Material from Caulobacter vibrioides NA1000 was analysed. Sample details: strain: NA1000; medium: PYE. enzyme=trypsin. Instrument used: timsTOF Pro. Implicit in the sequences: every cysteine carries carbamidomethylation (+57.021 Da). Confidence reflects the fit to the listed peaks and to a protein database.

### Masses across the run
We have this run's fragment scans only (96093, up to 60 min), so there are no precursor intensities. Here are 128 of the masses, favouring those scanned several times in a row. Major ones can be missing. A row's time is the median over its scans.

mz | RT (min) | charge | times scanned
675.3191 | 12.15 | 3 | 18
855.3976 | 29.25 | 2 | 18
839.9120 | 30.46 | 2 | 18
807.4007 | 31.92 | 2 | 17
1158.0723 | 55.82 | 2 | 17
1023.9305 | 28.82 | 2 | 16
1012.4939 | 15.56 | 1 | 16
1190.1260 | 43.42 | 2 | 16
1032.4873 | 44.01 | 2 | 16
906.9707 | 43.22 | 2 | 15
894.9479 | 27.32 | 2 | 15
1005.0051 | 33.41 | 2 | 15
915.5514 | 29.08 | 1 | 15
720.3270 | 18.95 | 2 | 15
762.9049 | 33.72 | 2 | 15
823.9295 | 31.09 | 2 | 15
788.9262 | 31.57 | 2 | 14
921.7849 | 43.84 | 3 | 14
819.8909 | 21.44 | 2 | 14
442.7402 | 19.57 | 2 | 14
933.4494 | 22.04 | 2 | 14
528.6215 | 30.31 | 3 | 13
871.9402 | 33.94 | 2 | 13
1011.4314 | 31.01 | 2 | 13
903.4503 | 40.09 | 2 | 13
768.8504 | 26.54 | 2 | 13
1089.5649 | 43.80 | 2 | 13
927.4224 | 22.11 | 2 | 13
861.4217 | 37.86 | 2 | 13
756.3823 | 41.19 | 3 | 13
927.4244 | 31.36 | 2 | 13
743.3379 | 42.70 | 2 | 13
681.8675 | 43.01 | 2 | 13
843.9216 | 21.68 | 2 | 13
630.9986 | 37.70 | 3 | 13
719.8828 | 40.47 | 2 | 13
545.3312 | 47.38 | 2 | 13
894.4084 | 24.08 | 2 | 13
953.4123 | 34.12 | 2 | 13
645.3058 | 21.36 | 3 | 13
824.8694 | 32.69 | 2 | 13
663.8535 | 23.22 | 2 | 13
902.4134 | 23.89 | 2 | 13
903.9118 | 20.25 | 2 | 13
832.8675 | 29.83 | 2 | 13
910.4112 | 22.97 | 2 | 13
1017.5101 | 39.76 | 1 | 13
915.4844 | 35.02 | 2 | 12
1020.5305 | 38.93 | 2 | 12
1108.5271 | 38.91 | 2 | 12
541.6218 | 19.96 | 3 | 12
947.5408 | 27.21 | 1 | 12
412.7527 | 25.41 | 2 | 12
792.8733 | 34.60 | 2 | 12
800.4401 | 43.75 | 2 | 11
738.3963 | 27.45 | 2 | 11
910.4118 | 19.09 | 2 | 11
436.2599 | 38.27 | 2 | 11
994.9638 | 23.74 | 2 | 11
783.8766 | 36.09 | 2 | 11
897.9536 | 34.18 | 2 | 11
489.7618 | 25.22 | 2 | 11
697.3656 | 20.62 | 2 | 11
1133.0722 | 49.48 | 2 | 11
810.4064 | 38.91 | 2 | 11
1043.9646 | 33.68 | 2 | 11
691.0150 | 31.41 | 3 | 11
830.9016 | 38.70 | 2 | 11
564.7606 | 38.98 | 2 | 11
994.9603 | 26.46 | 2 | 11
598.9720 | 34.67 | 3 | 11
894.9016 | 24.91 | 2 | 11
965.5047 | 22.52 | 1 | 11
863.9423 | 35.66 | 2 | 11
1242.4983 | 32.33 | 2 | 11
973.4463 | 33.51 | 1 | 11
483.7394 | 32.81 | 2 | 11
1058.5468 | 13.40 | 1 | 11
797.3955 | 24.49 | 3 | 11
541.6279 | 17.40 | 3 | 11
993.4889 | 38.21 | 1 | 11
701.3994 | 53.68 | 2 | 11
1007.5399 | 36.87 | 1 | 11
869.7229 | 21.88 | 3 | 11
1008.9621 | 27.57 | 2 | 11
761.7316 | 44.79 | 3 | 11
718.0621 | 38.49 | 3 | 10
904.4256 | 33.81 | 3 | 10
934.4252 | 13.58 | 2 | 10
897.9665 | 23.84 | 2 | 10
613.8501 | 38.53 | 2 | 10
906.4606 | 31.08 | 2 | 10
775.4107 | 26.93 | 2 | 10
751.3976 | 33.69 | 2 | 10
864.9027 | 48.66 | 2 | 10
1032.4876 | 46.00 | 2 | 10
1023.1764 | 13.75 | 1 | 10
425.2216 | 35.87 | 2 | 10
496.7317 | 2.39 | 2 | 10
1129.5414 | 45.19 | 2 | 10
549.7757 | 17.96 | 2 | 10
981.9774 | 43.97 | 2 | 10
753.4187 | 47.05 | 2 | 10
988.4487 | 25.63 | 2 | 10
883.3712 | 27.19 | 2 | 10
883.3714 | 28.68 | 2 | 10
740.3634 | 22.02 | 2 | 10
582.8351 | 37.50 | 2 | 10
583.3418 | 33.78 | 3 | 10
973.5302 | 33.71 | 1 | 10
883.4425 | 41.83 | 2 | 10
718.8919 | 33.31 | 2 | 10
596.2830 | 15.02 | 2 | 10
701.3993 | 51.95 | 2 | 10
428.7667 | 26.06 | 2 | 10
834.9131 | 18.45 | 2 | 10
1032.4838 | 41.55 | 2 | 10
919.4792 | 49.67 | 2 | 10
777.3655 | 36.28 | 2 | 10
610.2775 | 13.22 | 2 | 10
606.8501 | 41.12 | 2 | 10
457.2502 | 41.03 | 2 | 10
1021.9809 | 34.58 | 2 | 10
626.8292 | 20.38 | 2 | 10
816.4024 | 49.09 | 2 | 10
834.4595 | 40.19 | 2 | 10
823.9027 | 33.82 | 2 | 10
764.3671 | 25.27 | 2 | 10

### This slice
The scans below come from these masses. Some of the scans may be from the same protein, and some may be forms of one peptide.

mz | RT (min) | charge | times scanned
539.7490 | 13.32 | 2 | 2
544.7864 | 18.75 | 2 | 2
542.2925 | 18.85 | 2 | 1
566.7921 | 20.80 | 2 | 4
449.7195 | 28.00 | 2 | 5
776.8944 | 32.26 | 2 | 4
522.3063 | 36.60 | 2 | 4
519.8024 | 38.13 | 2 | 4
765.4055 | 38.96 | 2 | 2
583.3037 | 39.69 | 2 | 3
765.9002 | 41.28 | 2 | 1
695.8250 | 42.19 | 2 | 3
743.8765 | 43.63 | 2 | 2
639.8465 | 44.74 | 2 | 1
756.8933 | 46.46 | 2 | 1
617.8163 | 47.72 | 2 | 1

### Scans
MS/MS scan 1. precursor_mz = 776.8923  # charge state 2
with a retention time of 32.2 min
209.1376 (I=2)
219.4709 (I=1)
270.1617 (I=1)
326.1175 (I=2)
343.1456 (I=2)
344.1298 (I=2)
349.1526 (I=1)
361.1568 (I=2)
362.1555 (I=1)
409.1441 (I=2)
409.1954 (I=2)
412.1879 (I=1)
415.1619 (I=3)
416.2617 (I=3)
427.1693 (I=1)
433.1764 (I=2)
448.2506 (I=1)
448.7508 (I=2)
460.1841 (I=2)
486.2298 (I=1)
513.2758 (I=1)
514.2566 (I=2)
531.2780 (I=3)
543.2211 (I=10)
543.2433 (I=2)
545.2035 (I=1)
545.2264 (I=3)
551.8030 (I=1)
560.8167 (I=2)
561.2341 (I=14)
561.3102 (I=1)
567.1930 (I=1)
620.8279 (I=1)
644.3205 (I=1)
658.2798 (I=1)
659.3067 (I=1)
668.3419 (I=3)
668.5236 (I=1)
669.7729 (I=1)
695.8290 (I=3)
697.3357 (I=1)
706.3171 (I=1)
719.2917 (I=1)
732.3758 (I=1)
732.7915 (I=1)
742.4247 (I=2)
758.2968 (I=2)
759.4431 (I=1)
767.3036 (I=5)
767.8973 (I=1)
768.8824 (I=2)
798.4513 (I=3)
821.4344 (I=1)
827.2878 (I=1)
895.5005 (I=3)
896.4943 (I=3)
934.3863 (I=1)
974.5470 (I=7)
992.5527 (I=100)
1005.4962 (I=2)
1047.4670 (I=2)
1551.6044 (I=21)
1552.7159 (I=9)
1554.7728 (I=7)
Hits:
#1 AEMTQPPGPLN[Deamidated]GLAR (confidence 75%)
Source protein: EcsC family protein (CCNA_01786, A0A0H3CAB3), if the peptide is right
Marked peaks: 992.5527: y10, 561.2341: b5, 543.2211: b5-H2O, 798.4513: y8, 531.2780: y5, 895.5005: y9, 668.3419: y13-NH3++, 415.1619: b4-H2O, 416.2617: y4, 560.8167: y11++, 361.1568: int(MTQ), 433.1764: b4, 343.1456: int(MTQ-H2O), 514.2566: y5-NH3, 658.2798: b6, 732.3758: y14-H2O++, 767.8973: parent-H2O++, 448.2506: y9++

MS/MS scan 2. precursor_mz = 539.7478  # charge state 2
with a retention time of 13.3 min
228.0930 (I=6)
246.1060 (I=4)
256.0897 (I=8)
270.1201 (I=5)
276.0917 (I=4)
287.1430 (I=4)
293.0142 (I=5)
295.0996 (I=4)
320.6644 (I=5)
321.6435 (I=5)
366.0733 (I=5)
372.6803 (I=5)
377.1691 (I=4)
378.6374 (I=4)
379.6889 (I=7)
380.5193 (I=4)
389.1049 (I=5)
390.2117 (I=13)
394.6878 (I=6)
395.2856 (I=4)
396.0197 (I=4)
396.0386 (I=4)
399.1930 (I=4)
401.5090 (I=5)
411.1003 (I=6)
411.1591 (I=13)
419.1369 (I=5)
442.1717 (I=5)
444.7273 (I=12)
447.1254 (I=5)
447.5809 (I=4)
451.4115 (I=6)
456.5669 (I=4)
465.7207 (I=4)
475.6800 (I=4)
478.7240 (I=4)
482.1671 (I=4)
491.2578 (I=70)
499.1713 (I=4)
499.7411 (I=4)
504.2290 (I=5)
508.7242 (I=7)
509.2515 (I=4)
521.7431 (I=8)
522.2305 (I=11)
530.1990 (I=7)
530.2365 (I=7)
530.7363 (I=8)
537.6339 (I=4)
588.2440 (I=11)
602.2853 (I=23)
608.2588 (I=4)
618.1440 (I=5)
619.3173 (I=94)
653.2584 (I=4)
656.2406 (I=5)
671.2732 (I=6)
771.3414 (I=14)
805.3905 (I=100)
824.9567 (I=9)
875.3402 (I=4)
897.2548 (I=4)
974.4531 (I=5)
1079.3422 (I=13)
Hits:
#1 DGTWQTQSR (confidence 99%)
Source protein: GDP-mannose pyrophosphatase (CCNA_03645, A0A0H3CFI3)
Marked peaks: 805.3905: y6, 619.3173: y5, 491.2578: y4, 602.2853: y5-NH3, 390.2117: y3, 444.7273: y7-H2O++, 588.2440: b5, 256.0897: b3-H2O, 394.6878: y6-NH3++, 671.2732: b6-H2O, 442.1717: b4-H2O, 246.1060: a3

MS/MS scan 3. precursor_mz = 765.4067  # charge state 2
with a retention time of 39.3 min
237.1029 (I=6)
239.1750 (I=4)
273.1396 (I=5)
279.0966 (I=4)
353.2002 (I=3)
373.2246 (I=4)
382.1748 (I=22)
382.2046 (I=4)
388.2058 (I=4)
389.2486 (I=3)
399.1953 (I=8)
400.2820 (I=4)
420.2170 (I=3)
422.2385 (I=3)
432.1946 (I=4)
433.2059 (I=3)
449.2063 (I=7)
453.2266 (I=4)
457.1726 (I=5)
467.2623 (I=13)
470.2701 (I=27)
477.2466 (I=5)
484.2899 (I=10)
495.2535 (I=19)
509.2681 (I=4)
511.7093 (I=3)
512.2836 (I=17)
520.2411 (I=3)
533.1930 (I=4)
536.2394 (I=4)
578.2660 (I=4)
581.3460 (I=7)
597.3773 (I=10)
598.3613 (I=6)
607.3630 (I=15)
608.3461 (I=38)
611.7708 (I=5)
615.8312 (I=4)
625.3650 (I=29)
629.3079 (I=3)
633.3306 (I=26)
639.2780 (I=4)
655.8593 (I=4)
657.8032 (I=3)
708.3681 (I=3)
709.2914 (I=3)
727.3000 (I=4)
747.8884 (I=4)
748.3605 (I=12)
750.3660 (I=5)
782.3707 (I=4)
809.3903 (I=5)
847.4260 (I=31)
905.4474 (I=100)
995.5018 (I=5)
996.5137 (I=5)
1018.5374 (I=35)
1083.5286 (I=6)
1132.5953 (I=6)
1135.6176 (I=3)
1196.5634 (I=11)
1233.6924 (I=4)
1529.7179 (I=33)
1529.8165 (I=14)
Hits:
#1 GNGAVLLPYNIENR (confidence 60%)
Source protein: GDP-mannose pyrophosphatase (CCNA_03645, A0A0H3CFI3), if the peptide is right
Marked peaks: 905.4474: y7, 608.3461: b7-NH3, 1018.5374: y8, 625.3650: b7, 382.1748: b5-NH3, 495.2535: b6-NH3, 512.2836: b6, 607.3630: b7-H2O, 484.2899: a6, 399.1953: b5, 453.2266: y7++, 520.2411: int(YNIE)
Probable co-eluting peptide: LGYDSFVDYPTPR, charge 2, m/z 765.37; its peaks: 449.2063: b4, 470.2701: y4, 633.3306: y5, 748.3605: y6, 782.3707: b7, 847.4260: y7, 1196.5634: y10

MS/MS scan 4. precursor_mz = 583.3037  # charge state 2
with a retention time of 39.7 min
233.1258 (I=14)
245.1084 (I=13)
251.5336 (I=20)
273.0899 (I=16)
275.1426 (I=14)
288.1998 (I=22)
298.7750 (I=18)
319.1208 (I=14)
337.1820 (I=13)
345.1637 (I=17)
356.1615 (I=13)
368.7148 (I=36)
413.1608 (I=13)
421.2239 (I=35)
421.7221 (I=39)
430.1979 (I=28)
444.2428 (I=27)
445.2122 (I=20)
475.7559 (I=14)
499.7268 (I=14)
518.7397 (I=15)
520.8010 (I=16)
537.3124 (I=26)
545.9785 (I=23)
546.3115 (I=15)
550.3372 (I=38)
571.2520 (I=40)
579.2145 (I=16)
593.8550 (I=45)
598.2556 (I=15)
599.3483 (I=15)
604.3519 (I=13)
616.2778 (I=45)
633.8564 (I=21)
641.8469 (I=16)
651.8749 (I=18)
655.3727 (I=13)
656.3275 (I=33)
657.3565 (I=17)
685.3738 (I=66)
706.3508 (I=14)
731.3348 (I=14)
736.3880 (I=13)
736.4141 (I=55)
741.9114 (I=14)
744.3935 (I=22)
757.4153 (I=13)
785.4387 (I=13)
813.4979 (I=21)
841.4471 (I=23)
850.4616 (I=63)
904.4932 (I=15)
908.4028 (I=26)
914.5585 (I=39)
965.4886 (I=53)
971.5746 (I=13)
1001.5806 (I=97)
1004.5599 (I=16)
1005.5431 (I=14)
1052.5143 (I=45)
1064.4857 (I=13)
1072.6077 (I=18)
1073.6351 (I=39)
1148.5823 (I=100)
Hits:
#1 LSDNWYVLR (confidence 99%)
Source protein: GDP-mannose pyrophosphatase (CCNA_03645, A0A0H3CFI3)
Marked peaks: 850.4616: y6, 736.4141: y5, 965.4886: y7, 616.2778: b5, 1052.5143: y8, 550.3372: y4, 368.7148: y5++, 430.1979: b4, 288.1998: y2, 598.2556: b5-H2O, 413.1608: b4-NH3

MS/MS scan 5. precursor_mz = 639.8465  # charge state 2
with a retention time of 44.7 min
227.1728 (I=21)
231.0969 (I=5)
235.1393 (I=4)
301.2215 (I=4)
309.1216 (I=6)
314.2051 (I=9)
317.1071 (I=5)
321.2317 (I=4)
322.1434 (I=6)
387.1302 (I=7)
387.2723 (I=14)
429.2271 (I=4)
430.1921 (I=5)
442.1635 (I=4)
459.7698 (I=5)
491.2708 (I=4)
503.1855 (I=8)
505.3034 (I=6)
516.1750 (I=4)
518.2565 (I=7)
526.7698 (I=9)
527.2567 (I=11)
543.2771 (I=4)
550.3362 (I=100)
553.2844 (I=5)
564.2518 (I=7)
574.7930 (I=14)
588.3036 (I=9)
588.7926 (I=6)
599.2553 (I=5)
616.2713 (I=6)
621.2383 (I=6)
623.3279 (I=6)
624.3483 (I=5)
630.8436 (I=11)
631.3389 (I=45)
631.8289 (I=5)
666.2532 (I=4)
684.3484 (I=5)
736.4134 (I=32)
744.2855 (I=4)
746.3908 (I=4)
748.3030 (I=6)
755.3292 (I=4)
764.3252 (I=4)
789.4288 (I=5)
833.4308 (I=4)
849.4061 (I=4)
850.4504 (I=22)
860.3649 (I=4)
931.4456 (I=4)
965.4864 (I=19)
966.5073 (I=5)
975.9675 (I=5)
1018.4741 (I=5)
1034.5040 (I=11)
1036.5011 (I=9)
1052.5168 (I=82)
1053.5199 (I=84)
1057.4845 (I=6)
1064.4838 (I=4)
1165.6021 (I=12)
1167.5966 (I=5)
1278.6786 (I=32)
Compared with scan 4, this peptide measures about 113.09 Da heavier. Recurring here: that scan's y4, y5, y6, y7 and y8. Moved by the same mass: that scan's b4 to 543.2771 (b5 here).
Hits:
#1 LLSDNWYVLR (confidence 99%)
Source protein: GDP-mannose pyrophosphatase (CCNA_03645, A0A0H3CFI3)
Marked peaks: 550.3362: y4, 1053.5199: y8 isotope, 1052.5168: y8, 631.3389: parent-NH3++, 736.4134: y5, 1278.6786: parent, 850.4504: y6, 227.1728: b2, 965.4864: y7, 574.7930: y9-NH3++, 387.2723: y3, 1165.6021: y9, 630.8436: parent-H2O++, 1034.5040: y8-H2O, 526.7698: y8++, 314.2051: b3, 503.1855: int(SDNW), 518.2565: y8-NH3++, 317.1071: int(SDN), 430.1921: int(LSDN), 543.2771: b5, 833.4308: y6-NH3, 429.2271: b4

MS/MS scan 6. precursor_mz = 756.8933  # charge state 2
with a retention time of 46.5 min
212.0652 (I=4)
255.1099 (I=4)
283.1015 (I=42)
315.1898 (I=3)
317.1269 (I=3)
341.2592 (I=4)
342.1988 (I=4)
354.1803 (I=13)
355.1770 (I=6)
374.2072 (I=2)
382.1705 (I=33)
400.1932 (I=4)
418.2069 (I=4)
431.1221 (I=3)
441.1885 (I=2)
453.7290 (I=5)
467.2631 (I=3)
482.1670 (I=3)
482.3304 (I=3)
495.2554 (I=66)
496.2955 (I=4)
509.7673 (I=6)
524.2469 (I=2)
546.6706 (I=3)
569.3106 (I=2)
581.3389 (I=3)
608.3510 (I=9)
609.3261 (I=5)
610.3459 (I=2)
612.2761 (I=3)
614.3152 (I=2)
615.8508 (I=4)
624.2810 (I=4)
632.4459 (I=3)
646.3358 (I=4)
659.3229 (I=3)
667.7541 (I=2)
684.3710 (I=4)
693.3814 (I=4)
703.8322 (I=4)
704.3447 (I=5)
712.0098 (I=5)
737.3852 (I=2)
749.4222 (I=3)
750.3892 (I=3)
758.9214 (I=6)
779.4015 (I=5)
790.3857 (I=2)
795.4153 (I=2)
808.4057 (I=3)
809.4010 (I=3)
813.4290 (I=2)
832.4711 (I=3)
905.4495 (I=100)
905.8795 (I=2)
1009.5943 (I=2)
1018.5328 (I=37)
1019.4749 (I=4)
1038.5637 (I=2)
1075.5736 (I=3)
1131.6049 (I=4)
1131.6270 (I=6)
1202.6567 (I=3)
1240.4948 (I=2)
Hits:
#1 GN[Ammonia-loss]GAVLLPYNIENR (confidence 70%)
Source protein: GDP-mannose pyrophosphatase (CCNA_03645, A0A0H3CFI3), if the peptide is right
Marked peaks: 905.4495: y7, 495.2554: b6, 283.1015: b4, 1018.5328: y8, 382.1705: b5, 608.3510: b7, 509.7673: y8++, 212.0652: b3, 418.2069: y3, 615.8508: y10++, 1131.6049: y9, 400.1932: y3-H2O, 255.1099: a4, 467.2631: a6, 808.4057: y6, 374.2072: int(LPY), 790.3857: y6-H2O

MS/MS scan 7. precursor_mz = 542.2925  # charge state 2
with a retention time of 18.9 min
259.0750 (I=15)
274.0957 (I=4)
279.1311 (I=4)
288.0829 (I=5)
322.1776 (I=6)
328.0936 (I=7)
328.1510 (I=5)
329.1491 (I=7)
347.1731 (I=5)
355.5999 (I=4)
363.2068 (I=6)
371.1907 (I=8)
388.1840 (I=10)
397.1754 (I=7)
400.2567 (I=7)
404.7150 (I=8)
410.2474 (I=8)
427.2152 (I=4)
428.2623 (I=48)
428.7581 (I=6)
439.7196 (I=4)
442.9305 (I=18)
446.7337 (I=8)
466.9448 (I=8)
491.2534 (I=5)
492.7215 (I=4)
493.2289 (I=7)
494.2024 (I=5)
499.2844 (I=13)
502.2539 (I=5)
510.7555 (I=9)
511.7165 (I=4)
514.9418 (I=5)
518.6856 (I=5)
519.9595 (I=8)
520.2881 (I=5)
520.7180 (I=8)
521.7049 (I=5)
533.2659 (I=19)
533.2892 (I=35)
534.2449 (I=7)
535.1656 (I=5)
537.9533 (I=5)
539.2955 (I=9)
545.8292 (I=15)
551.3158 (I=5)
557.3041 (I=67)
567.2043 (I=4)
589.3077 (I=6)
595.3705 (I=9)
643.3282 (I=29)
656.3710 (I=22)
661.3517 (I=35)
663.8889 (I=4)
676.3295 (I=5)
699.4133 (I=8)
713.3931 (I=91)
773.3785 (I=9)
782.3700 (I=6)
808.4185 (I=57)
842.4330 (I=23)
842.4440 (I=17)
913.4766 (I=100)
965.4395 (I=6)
Hits:
#1 AVAEGVEPVGR (confidence 99%)
Source protein: Glyoxalase family protein (CCNA_02226, A0A0H3CA53)
Marked peaks: 913.4766: y9, 713.3931: y7, 557.3041: y5, 428.2623: y4, 533.2892: parent-H2O++, 842.4330: y8, 656.3710: y6, 539.2955: y5-H2O, 410.2474: y4-H2O, 371.1907: b4

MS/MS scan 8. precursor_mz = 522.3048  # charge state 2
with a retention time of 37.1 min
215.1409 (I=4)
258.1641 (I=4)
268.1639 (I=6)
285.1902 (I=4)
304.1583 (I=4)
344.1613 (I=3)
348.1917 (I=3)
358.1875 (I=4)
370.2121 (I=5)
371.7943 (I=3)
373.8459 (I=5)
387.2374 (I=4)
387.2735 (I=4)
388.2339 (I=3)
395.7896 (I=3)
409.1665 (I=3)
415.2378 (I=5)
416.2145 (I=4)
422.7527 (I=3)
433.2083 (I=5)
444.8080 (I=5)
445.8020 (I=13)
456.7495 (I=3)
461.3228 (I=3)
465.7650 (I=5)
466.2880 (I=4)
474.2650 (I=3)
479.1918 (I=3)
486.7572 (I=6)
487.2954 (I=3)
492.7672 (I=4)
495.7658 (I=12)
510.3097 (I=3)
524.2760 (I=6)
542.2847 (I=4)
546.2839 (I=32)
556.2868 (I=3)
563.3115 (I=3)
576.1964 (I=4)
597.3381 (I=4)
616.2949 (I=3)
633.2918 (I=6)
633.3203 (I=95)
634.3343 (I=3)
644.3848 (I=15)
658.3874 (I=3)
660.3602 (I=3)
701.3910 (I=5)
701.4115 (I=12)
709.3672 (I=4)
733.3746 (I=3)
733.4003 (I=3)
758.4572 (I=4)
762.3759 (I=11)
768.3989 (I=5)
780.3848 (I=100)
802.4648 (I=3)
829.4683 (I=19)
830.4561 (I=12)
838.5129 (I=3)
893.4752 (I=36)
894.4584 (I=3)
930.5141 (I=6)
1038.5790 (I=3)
Hits:
#1 LTGAGWALVR (confidence 90%)
Source protein: 2-polyprenylphenol 6-hydroxylase accessory protein UbiB (ubiB, A0A0H3CCL8)
Marked peaks: 829.4683: y8, 644.3848: y5, 701.4115: y6, 930.5141: y9, 465.7650: y9++, 415.2378: y8++, 215.1409: b2, 387.2735: y3, 456.7495: y9-H2O++

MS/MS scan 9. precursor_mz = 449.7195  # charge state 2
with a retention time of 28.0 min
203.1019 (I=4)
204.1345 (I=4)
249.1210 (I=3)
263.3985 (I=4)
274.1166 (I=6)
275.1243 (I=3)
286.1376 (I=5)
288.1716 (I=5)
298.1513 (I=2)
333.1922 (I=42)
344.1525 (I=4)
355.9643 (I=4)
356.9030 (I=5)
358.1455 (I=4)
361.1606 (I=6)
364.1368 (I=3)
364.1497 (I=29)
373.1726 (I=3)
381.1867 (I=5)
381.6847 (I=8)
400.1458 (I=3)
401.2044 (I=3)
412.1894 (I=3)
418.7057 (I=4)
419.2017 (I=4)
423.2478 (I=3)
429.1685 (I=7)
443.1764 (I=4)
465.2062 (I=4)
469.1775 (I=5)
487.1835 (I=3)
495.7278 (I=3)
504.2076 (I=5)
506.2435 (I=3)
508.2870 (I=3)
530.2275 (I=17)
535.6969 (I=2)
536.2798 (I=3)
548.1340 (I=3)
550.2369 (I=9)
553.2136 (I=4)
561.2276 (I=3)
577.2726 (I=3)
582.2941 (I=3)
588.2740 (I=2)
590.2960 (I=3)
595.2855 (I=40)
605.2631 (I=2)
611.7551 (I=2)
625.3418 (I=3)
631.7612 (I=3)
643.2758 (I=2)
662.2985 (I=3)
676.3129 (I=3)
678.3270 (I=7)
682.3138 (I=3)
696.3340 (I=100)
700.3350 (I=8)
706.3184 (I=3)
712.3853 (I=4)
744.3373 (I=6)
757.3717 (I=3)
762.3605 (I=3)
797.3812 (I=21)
Hits:
#1 TTTFDWK (confidence 95%)
Source protein: GDP-mannose pyrophosphatase (CCNA_03645, A0A0H3CFI3)
Marked peaks: 696.3340: y5, 333.1922: y2, 595.2855: y4, 364.1497: int(TFD), 797.3812: y6, 678.3270: y5-H2O, 286.1376: b3-H2O, 203.1019: b2, 249.1210: int(TF), 577.2726: y4-H2O

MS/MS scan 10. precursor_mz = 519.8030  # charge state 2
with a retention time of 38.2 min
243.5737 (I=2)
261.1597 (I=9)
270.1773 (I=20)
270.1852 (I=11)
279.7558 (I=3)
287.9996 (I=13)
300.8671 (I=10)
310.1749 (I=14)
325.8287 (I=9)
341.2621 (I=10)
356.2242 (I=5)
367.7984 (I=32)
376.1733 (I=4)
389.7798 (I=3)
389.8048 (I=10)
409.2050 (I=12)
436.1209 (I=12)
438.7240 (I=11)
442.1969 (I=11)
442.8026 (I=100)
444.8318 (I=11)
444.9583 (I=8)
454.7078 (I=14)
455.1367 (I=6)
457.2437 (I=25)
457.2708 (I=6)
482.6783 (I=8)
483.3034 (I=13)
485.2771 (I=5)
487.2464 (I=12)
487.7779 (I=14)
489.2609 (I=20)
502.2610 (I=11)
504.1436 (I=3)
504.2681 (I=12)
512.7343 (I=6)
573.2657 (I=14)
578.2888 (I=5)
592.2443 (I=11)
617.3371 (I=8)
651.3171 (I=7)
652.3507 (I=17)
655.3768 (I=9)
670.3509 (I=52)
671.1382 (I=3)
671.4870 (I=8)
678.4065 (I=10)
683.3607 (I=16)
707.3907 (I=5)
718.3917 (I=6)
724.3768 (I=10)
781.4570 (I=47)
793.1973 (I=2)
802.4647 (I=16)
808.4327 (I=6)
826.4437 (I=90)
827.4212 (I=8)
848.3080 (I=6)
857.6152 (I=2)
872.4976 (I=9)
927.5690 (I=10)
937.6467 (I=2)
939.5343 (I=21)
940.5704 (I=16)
Hits:
#1 VLGVGGVFYK (confidence 99%)
Source protein: Glyoxalase family protein (CCNA_02226, A0A0H3CA53)
Marked peaks: 826.4437: y8, 670.3509: y6, 457.2437: y3, 939.5343: y9, 270.1773: b3, 310.1749: y2

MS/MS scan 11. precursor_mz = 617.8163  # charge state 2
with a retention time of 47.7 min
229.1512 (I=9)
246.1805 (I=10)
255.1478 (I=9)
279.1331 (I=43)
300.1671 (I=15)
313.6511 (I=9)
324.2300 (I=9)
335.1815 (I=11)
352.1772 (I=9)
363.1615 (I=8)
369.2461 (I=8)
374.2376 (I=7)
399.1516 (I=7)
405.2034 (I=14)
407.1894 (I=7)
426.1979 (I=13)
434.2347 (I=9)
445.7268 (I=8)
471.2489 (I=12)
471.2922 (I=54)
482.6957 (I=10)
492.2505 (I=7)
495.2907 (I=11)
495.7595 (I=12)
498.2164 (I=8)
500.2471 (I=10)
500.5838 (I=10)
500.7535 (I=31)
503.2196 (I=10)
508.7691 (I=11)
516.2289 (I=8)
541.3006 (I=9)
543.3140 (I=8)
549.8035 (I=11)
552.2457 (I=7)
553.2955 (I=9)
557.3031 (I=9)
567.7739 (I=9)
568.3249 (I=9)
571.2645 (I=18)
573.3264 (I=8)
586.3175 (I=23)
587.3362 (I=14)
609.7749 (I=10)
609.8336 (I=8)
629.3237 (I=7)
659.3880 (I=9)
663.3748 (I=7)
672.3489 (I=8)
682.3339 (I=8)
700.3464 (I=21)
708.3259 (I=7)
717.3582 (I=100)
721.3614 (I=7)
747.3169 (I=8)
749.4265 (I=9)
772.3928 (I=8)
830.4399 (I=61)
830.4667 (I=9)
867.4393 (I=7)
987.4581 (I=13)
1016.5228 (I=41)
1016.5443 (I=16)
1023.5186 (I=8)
Hits:
#1 FAWLMDPAGVK (confidence 99%)
Source protein: Glyoxalase family protein (CCNA_02226, A0A0H3CA53)
Marked peaks: 717.3582: y7, 830.4399: y8, 471.2922: y5, 1016.5228: y9, 586.3175: y6, 508.7691: y9++, 500.2471: y9-NH3++, 246.1805: y2, 229.1512: y2-NH3, 374.2376: y4

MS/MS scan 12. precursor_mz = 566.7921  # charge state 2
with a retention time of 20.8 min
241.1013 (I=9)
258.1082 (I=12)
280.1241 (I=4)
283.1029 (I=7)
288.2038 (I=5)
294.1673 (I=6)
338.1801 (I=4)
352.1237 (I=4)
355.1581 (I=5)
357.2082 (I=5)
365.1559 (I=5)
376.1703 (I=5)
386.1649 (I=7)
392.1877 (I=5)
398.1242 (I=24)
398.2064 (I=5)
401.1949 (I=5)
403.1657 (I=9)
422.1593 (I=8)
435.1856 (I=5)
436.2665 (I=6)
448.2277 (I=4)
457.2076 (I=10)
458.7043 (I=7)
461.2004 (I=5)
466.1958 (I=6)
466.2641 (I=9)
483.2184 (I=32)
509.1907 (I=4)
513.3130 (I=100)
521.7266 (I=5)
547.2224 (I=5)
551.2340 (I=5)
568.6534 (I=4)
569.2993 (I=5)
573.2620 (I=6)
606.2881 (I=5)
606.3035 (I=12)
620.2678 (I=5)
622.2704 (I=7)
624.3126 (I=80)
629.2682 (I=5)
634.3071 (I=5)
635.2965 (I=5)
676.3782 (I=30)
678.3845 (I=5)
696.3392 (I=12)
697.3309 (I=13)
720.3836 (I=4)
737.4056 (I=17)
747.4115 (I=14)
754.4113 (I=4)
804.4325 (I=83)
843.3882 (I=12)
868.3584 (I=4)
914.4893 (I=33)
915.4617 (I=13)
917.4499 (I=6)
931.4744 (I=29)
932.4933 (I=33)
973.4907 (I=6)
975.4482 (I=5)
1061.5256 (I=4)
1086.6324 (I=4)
Hits:
#1 AEQGAYPQLR (confidence 99%)
Source protein: EcsC family protein (CCNA_01786, A0A0H3CAB3)
Marked peaks: 513.3130: y4, 804.4325: y7, 932.4933: y8, 676.3782: y5, 747.4115: y6, 915.4617: y8-NH3, 457.2076: b5, 386.1649: b4, 288.2038: y2, 620.2678: b6, 1061.5256: y9

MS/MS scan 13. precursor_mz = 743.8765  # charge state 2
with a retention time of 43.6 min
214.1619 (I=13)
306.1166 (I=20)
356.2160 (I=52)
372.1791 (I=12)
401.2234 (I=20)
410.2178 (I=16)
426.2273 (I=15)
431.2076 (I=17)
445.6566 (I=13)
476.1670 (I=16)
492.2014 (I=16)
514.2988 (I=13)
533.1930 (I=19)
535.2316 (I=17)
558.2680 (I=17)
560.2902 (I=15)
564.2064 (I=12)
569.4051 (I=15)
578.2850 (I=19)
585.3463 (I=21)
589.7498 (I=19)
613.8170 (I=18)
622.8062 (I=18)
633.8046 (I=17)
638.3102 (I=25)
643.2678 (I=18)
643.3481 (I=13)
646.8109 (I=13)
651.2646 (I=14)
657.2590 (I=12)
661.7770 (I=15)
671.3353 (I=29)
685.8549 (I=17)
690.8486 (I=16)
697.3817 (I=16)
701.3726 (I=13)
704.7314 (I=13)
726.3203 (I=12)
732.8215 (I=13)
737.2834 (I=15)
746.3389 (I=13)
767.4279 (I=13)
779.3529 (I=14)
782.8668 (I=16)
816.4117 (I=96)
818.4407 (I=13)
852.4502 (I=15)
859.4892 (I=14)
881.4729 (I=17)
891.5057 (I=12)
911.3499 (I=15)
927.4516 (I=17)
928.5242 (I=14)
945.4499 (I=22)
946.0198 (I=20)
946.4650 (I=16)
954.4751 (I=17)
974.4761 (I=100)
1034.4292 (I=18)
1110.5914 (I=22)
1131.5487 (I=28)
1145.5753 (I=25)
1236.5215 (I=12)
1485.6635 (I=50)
Hits:
#1 IELWEPLKGDSEA (confidence 90%)
Source protein: Glyoxalase family protein (CCNA_02226, A0A0H3CA53)
Marked peaks: 816.4117: y8, 356.2160: b3, 671.3353: b5, 945.4499: y9, 622.8062: y11++, 881.4729: b7, 927.4516: y9-H2O

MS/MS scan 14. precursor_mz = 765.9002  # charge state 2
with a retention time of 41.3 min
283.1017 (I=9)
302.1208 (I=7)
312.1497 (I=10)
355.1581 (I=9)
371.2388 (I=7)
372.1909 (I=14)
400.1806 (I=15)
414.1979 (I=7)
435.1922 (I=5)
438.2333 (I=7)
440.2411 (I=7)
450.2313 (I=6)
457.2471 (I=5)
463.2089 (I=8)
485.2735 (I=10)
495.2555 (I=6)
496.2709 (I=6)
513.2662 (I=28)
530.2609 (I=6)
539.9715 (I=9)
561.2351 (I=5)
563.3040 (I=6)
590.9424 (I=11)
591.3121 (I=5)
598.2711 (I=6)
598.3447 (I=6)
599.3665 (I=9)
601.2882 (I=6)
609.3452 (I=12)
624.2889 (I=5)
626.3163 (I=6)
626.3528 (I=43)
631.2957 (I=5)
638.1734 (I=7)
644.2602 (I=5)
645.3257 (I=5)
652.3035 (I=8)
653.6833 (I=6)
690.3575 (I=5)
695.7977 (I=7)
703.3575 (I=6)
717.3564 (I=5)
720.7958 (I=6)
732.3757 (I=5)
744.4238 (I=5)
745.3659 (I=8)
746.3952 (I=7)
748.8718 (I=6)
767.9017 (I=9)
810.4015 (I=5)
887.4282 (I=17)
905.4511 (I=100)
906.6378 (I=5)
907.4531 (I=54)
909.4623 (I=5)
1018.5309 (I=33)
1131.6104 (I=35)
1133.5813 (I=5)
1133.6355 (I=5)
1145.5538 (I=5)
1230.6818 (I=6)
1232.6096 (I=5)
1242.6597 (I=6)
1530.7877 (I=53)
Hits:
#1 GN[Deamidated]GAVLLPYNIENR (confidence 85%)
Source protein: GDP-mannose pyrophosphatase (CCNA_03645, A0A0H3CFI3)
Marked peaks: 905.4511: y7, 1530.7877: parent, 626.3528: b7, 1131.6104: y9, 1018.5309: y8, 513.2662: b6, 887.4282: y7-H2O, 400.1806: b5, 485.2735: a6, 283.1017: b4-H2O, 495.2555: b6-H2O, 1242.6597: b12, 1230.6818: y10, 645.3257: y5

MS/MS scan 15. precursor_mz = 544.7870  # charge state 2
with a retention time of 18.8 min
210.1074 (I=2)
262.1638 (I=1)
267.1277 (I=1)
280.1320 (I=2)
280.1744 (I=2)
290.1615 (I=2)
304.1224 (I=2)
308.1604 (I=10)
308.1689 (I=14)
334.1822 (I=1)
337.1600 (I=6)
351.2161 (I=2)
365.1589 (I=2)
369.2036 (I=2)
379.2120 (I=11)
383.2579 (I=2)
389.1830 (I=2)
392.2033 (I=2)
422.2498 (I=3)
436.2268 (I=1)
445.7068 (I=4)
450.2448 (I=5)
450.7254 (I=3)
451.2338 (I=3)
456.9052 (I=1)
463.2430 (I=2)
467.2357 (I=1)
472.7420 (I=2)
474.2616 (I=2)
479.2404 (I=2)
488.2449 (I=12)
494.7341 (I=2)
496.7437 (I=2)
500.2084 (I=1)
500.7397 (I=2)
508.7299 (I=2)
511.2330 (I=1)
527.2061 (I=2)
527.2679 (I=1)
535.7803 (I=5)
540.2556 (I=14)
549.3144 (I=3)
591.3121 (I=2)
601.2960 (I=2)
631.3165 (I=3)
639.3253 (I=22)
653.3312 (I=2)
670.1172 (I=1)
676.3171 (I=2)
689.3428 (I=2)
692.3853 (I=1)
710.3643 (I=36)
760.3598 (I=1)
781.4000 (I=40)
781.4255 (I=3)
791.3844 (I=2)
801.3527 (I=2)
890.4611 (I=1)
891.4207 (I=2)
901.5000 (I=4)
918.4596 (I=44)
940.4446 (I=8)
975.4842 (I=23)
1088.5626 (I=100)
Hits:
#1 LGHAAVMAYR (confidence 99%)
Source protein: EcsC family protein (CCNA_01786, A0A0H3CAB3)
Marked peaks: 1088.5626: parent, 918.4596: y8, 781.4000: y7, 710.3643: y6, 975.4842: y9, 639.3253: y5, 308.1689: b3, 540.2556: y4, 488.2449: y9++, 379.2120: b4, 337.1600: int(GHAA), 450.2448: b5, 535.7803: parent-H2O++, 549.3144: b6, 422.2498: a5, 351.2161: a4, 290.1615: b3-H2O, 280.1744: a3

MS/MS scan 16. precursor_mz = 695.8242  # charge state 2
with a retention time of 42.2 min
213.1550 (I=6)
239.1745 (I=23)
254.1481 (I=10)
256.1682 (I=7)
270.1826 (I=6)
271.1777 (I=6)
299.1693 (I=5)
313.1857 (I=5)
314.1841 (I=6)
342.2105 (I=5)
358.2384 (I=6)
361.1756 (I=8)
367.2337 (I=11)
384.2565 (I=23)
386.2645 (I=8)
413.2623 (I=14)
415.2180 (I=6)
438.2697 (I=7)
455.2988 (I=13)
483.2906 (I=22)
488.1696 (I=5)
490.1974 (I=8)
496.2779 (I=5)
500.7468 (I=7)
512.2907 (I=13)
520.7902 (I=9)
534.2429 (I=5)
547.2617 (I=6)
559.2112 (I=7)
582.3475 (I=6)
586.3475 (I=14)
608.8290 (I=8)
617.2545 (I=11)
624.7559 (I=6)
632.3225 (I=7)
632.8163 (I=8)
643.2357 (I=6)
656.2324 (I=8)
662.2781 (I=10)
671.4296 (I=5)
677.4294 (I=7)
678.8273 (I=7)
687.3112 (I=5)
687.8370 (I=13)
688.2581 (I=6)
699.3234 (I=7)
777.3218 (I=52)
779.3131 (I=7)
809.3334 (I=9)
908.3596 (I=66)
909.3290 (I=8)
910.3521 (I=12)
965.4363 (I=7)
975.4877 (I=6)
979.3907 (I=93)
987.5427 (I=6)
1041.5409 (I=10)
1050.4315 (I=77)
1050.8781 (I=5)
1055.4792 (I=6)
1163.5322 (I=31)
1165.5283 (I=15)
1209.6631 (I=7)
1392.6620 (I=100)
Hits:
#1 AGVLAAMDDWDAR (confidence 99%)
Source protein: EcsC family protein (CCNA_01786, A0A0H3CAB3)
Marked peaks: 979.3907: y8, 1050.4315: y9, 908.3596: y7, 777.3218: y6, 1163.5322: y10, 483.2906: b6, 455.2988: a6, 662.2781: y5, 490.1974: y8++, 547.2617: y4, 270.1826: int(GVL), 687.3112: parent-NH3++

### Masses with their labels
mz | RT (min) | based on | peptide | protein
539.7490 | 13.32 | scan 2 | DGTWQTQSR | GDP-mannose pyrophosphatase (A0A0H3CFI3)
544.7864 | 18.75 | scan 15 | LGHAAVMAYR | EcsC family protein (A0A0H3CAB3)
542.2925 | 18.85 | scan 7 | AVAEGVEPVGR | Glyoxalase family protein (A0A0H3CA53)
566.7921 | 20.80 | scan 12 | AEQGAYPQLR | EcsC family protein (A0A0H3CAB3)
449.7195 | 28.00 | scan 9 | TTTFDWK | GDP-mannose pyrophosphatase (A0A0H3CFI3)
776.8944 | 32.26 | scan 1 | AEMTQPPGPLN[Deamidated]GLAR (uncertain) | EcsC family protein (A0A0H3CAB3), if the peptide is right
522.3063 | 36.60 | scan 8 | LTGAGWALVR | ubiB
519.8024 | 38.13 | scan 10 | VLGVGGVFYK | Glyoxalase family protein (A0A0H3CA53)
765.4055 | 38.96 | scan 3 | GNGAVLLPYNIENR (uncertain) | GDP-mannose pyrophosphatase (A0A0H3CFI3), if the peptide is right
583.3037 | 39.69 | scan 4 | LSDNWYVLR | GDP-mannose pyrophosphatase (A0A0H3CFI3)
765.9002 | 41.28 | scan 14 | GN[Deamidated]GAVLLPYNIENR | GDP-mannose pyrophosphatase (A0A0H3CFI3)
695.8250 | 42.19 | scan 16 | AGVLAAMDDWDAR | EcsC family protein (A0A0H3CAB3)
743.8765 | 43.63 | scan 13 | IELWEPLKGDSEA | Glyoxalase family protein (A0A0H3CA53)
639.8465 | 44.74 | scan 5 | LLSDNWYVLR | GDP-mannose pyrophosphatase (A0A0H3CFI3)
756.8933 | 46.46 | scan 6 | GN[Ammonia-loss]GAVLLPYNIENR (uncertain) | GDP-mannose pyrophosphatase (A0A0H3CFI3), if the peptide is right
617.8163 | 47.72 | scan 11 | FAWLMDPAGVK | Glyoxalase family protein (A0A0H3CA53)

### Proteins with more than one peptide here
- Scans 2, 4, 5, 9 and 14: 5 peptides of GDP-mannose pyrophosphatase (CCNA_03645, A0A0H3CFI3). These scans cover residues 14-30, 33-41 and 47-60 of its 195 residues. Scans 3 and 6 may belong here too.
- Scans 7, 10, 11 and 13: 4 peptides of Glyoxalase family protein (CCNA_02226, A0A0H3CA53). These scans cover residues 4-13, 83-93 and 102-125 of its 125 residues.
- Scans 12, 15 and 16: 3 peptides of EcsC family protein (CCNA_01786, A0A0H3CAB3). These scans cover residues 155-167, 217-226 and 229-238 of its 246 residues. Scan 1 may belong here too.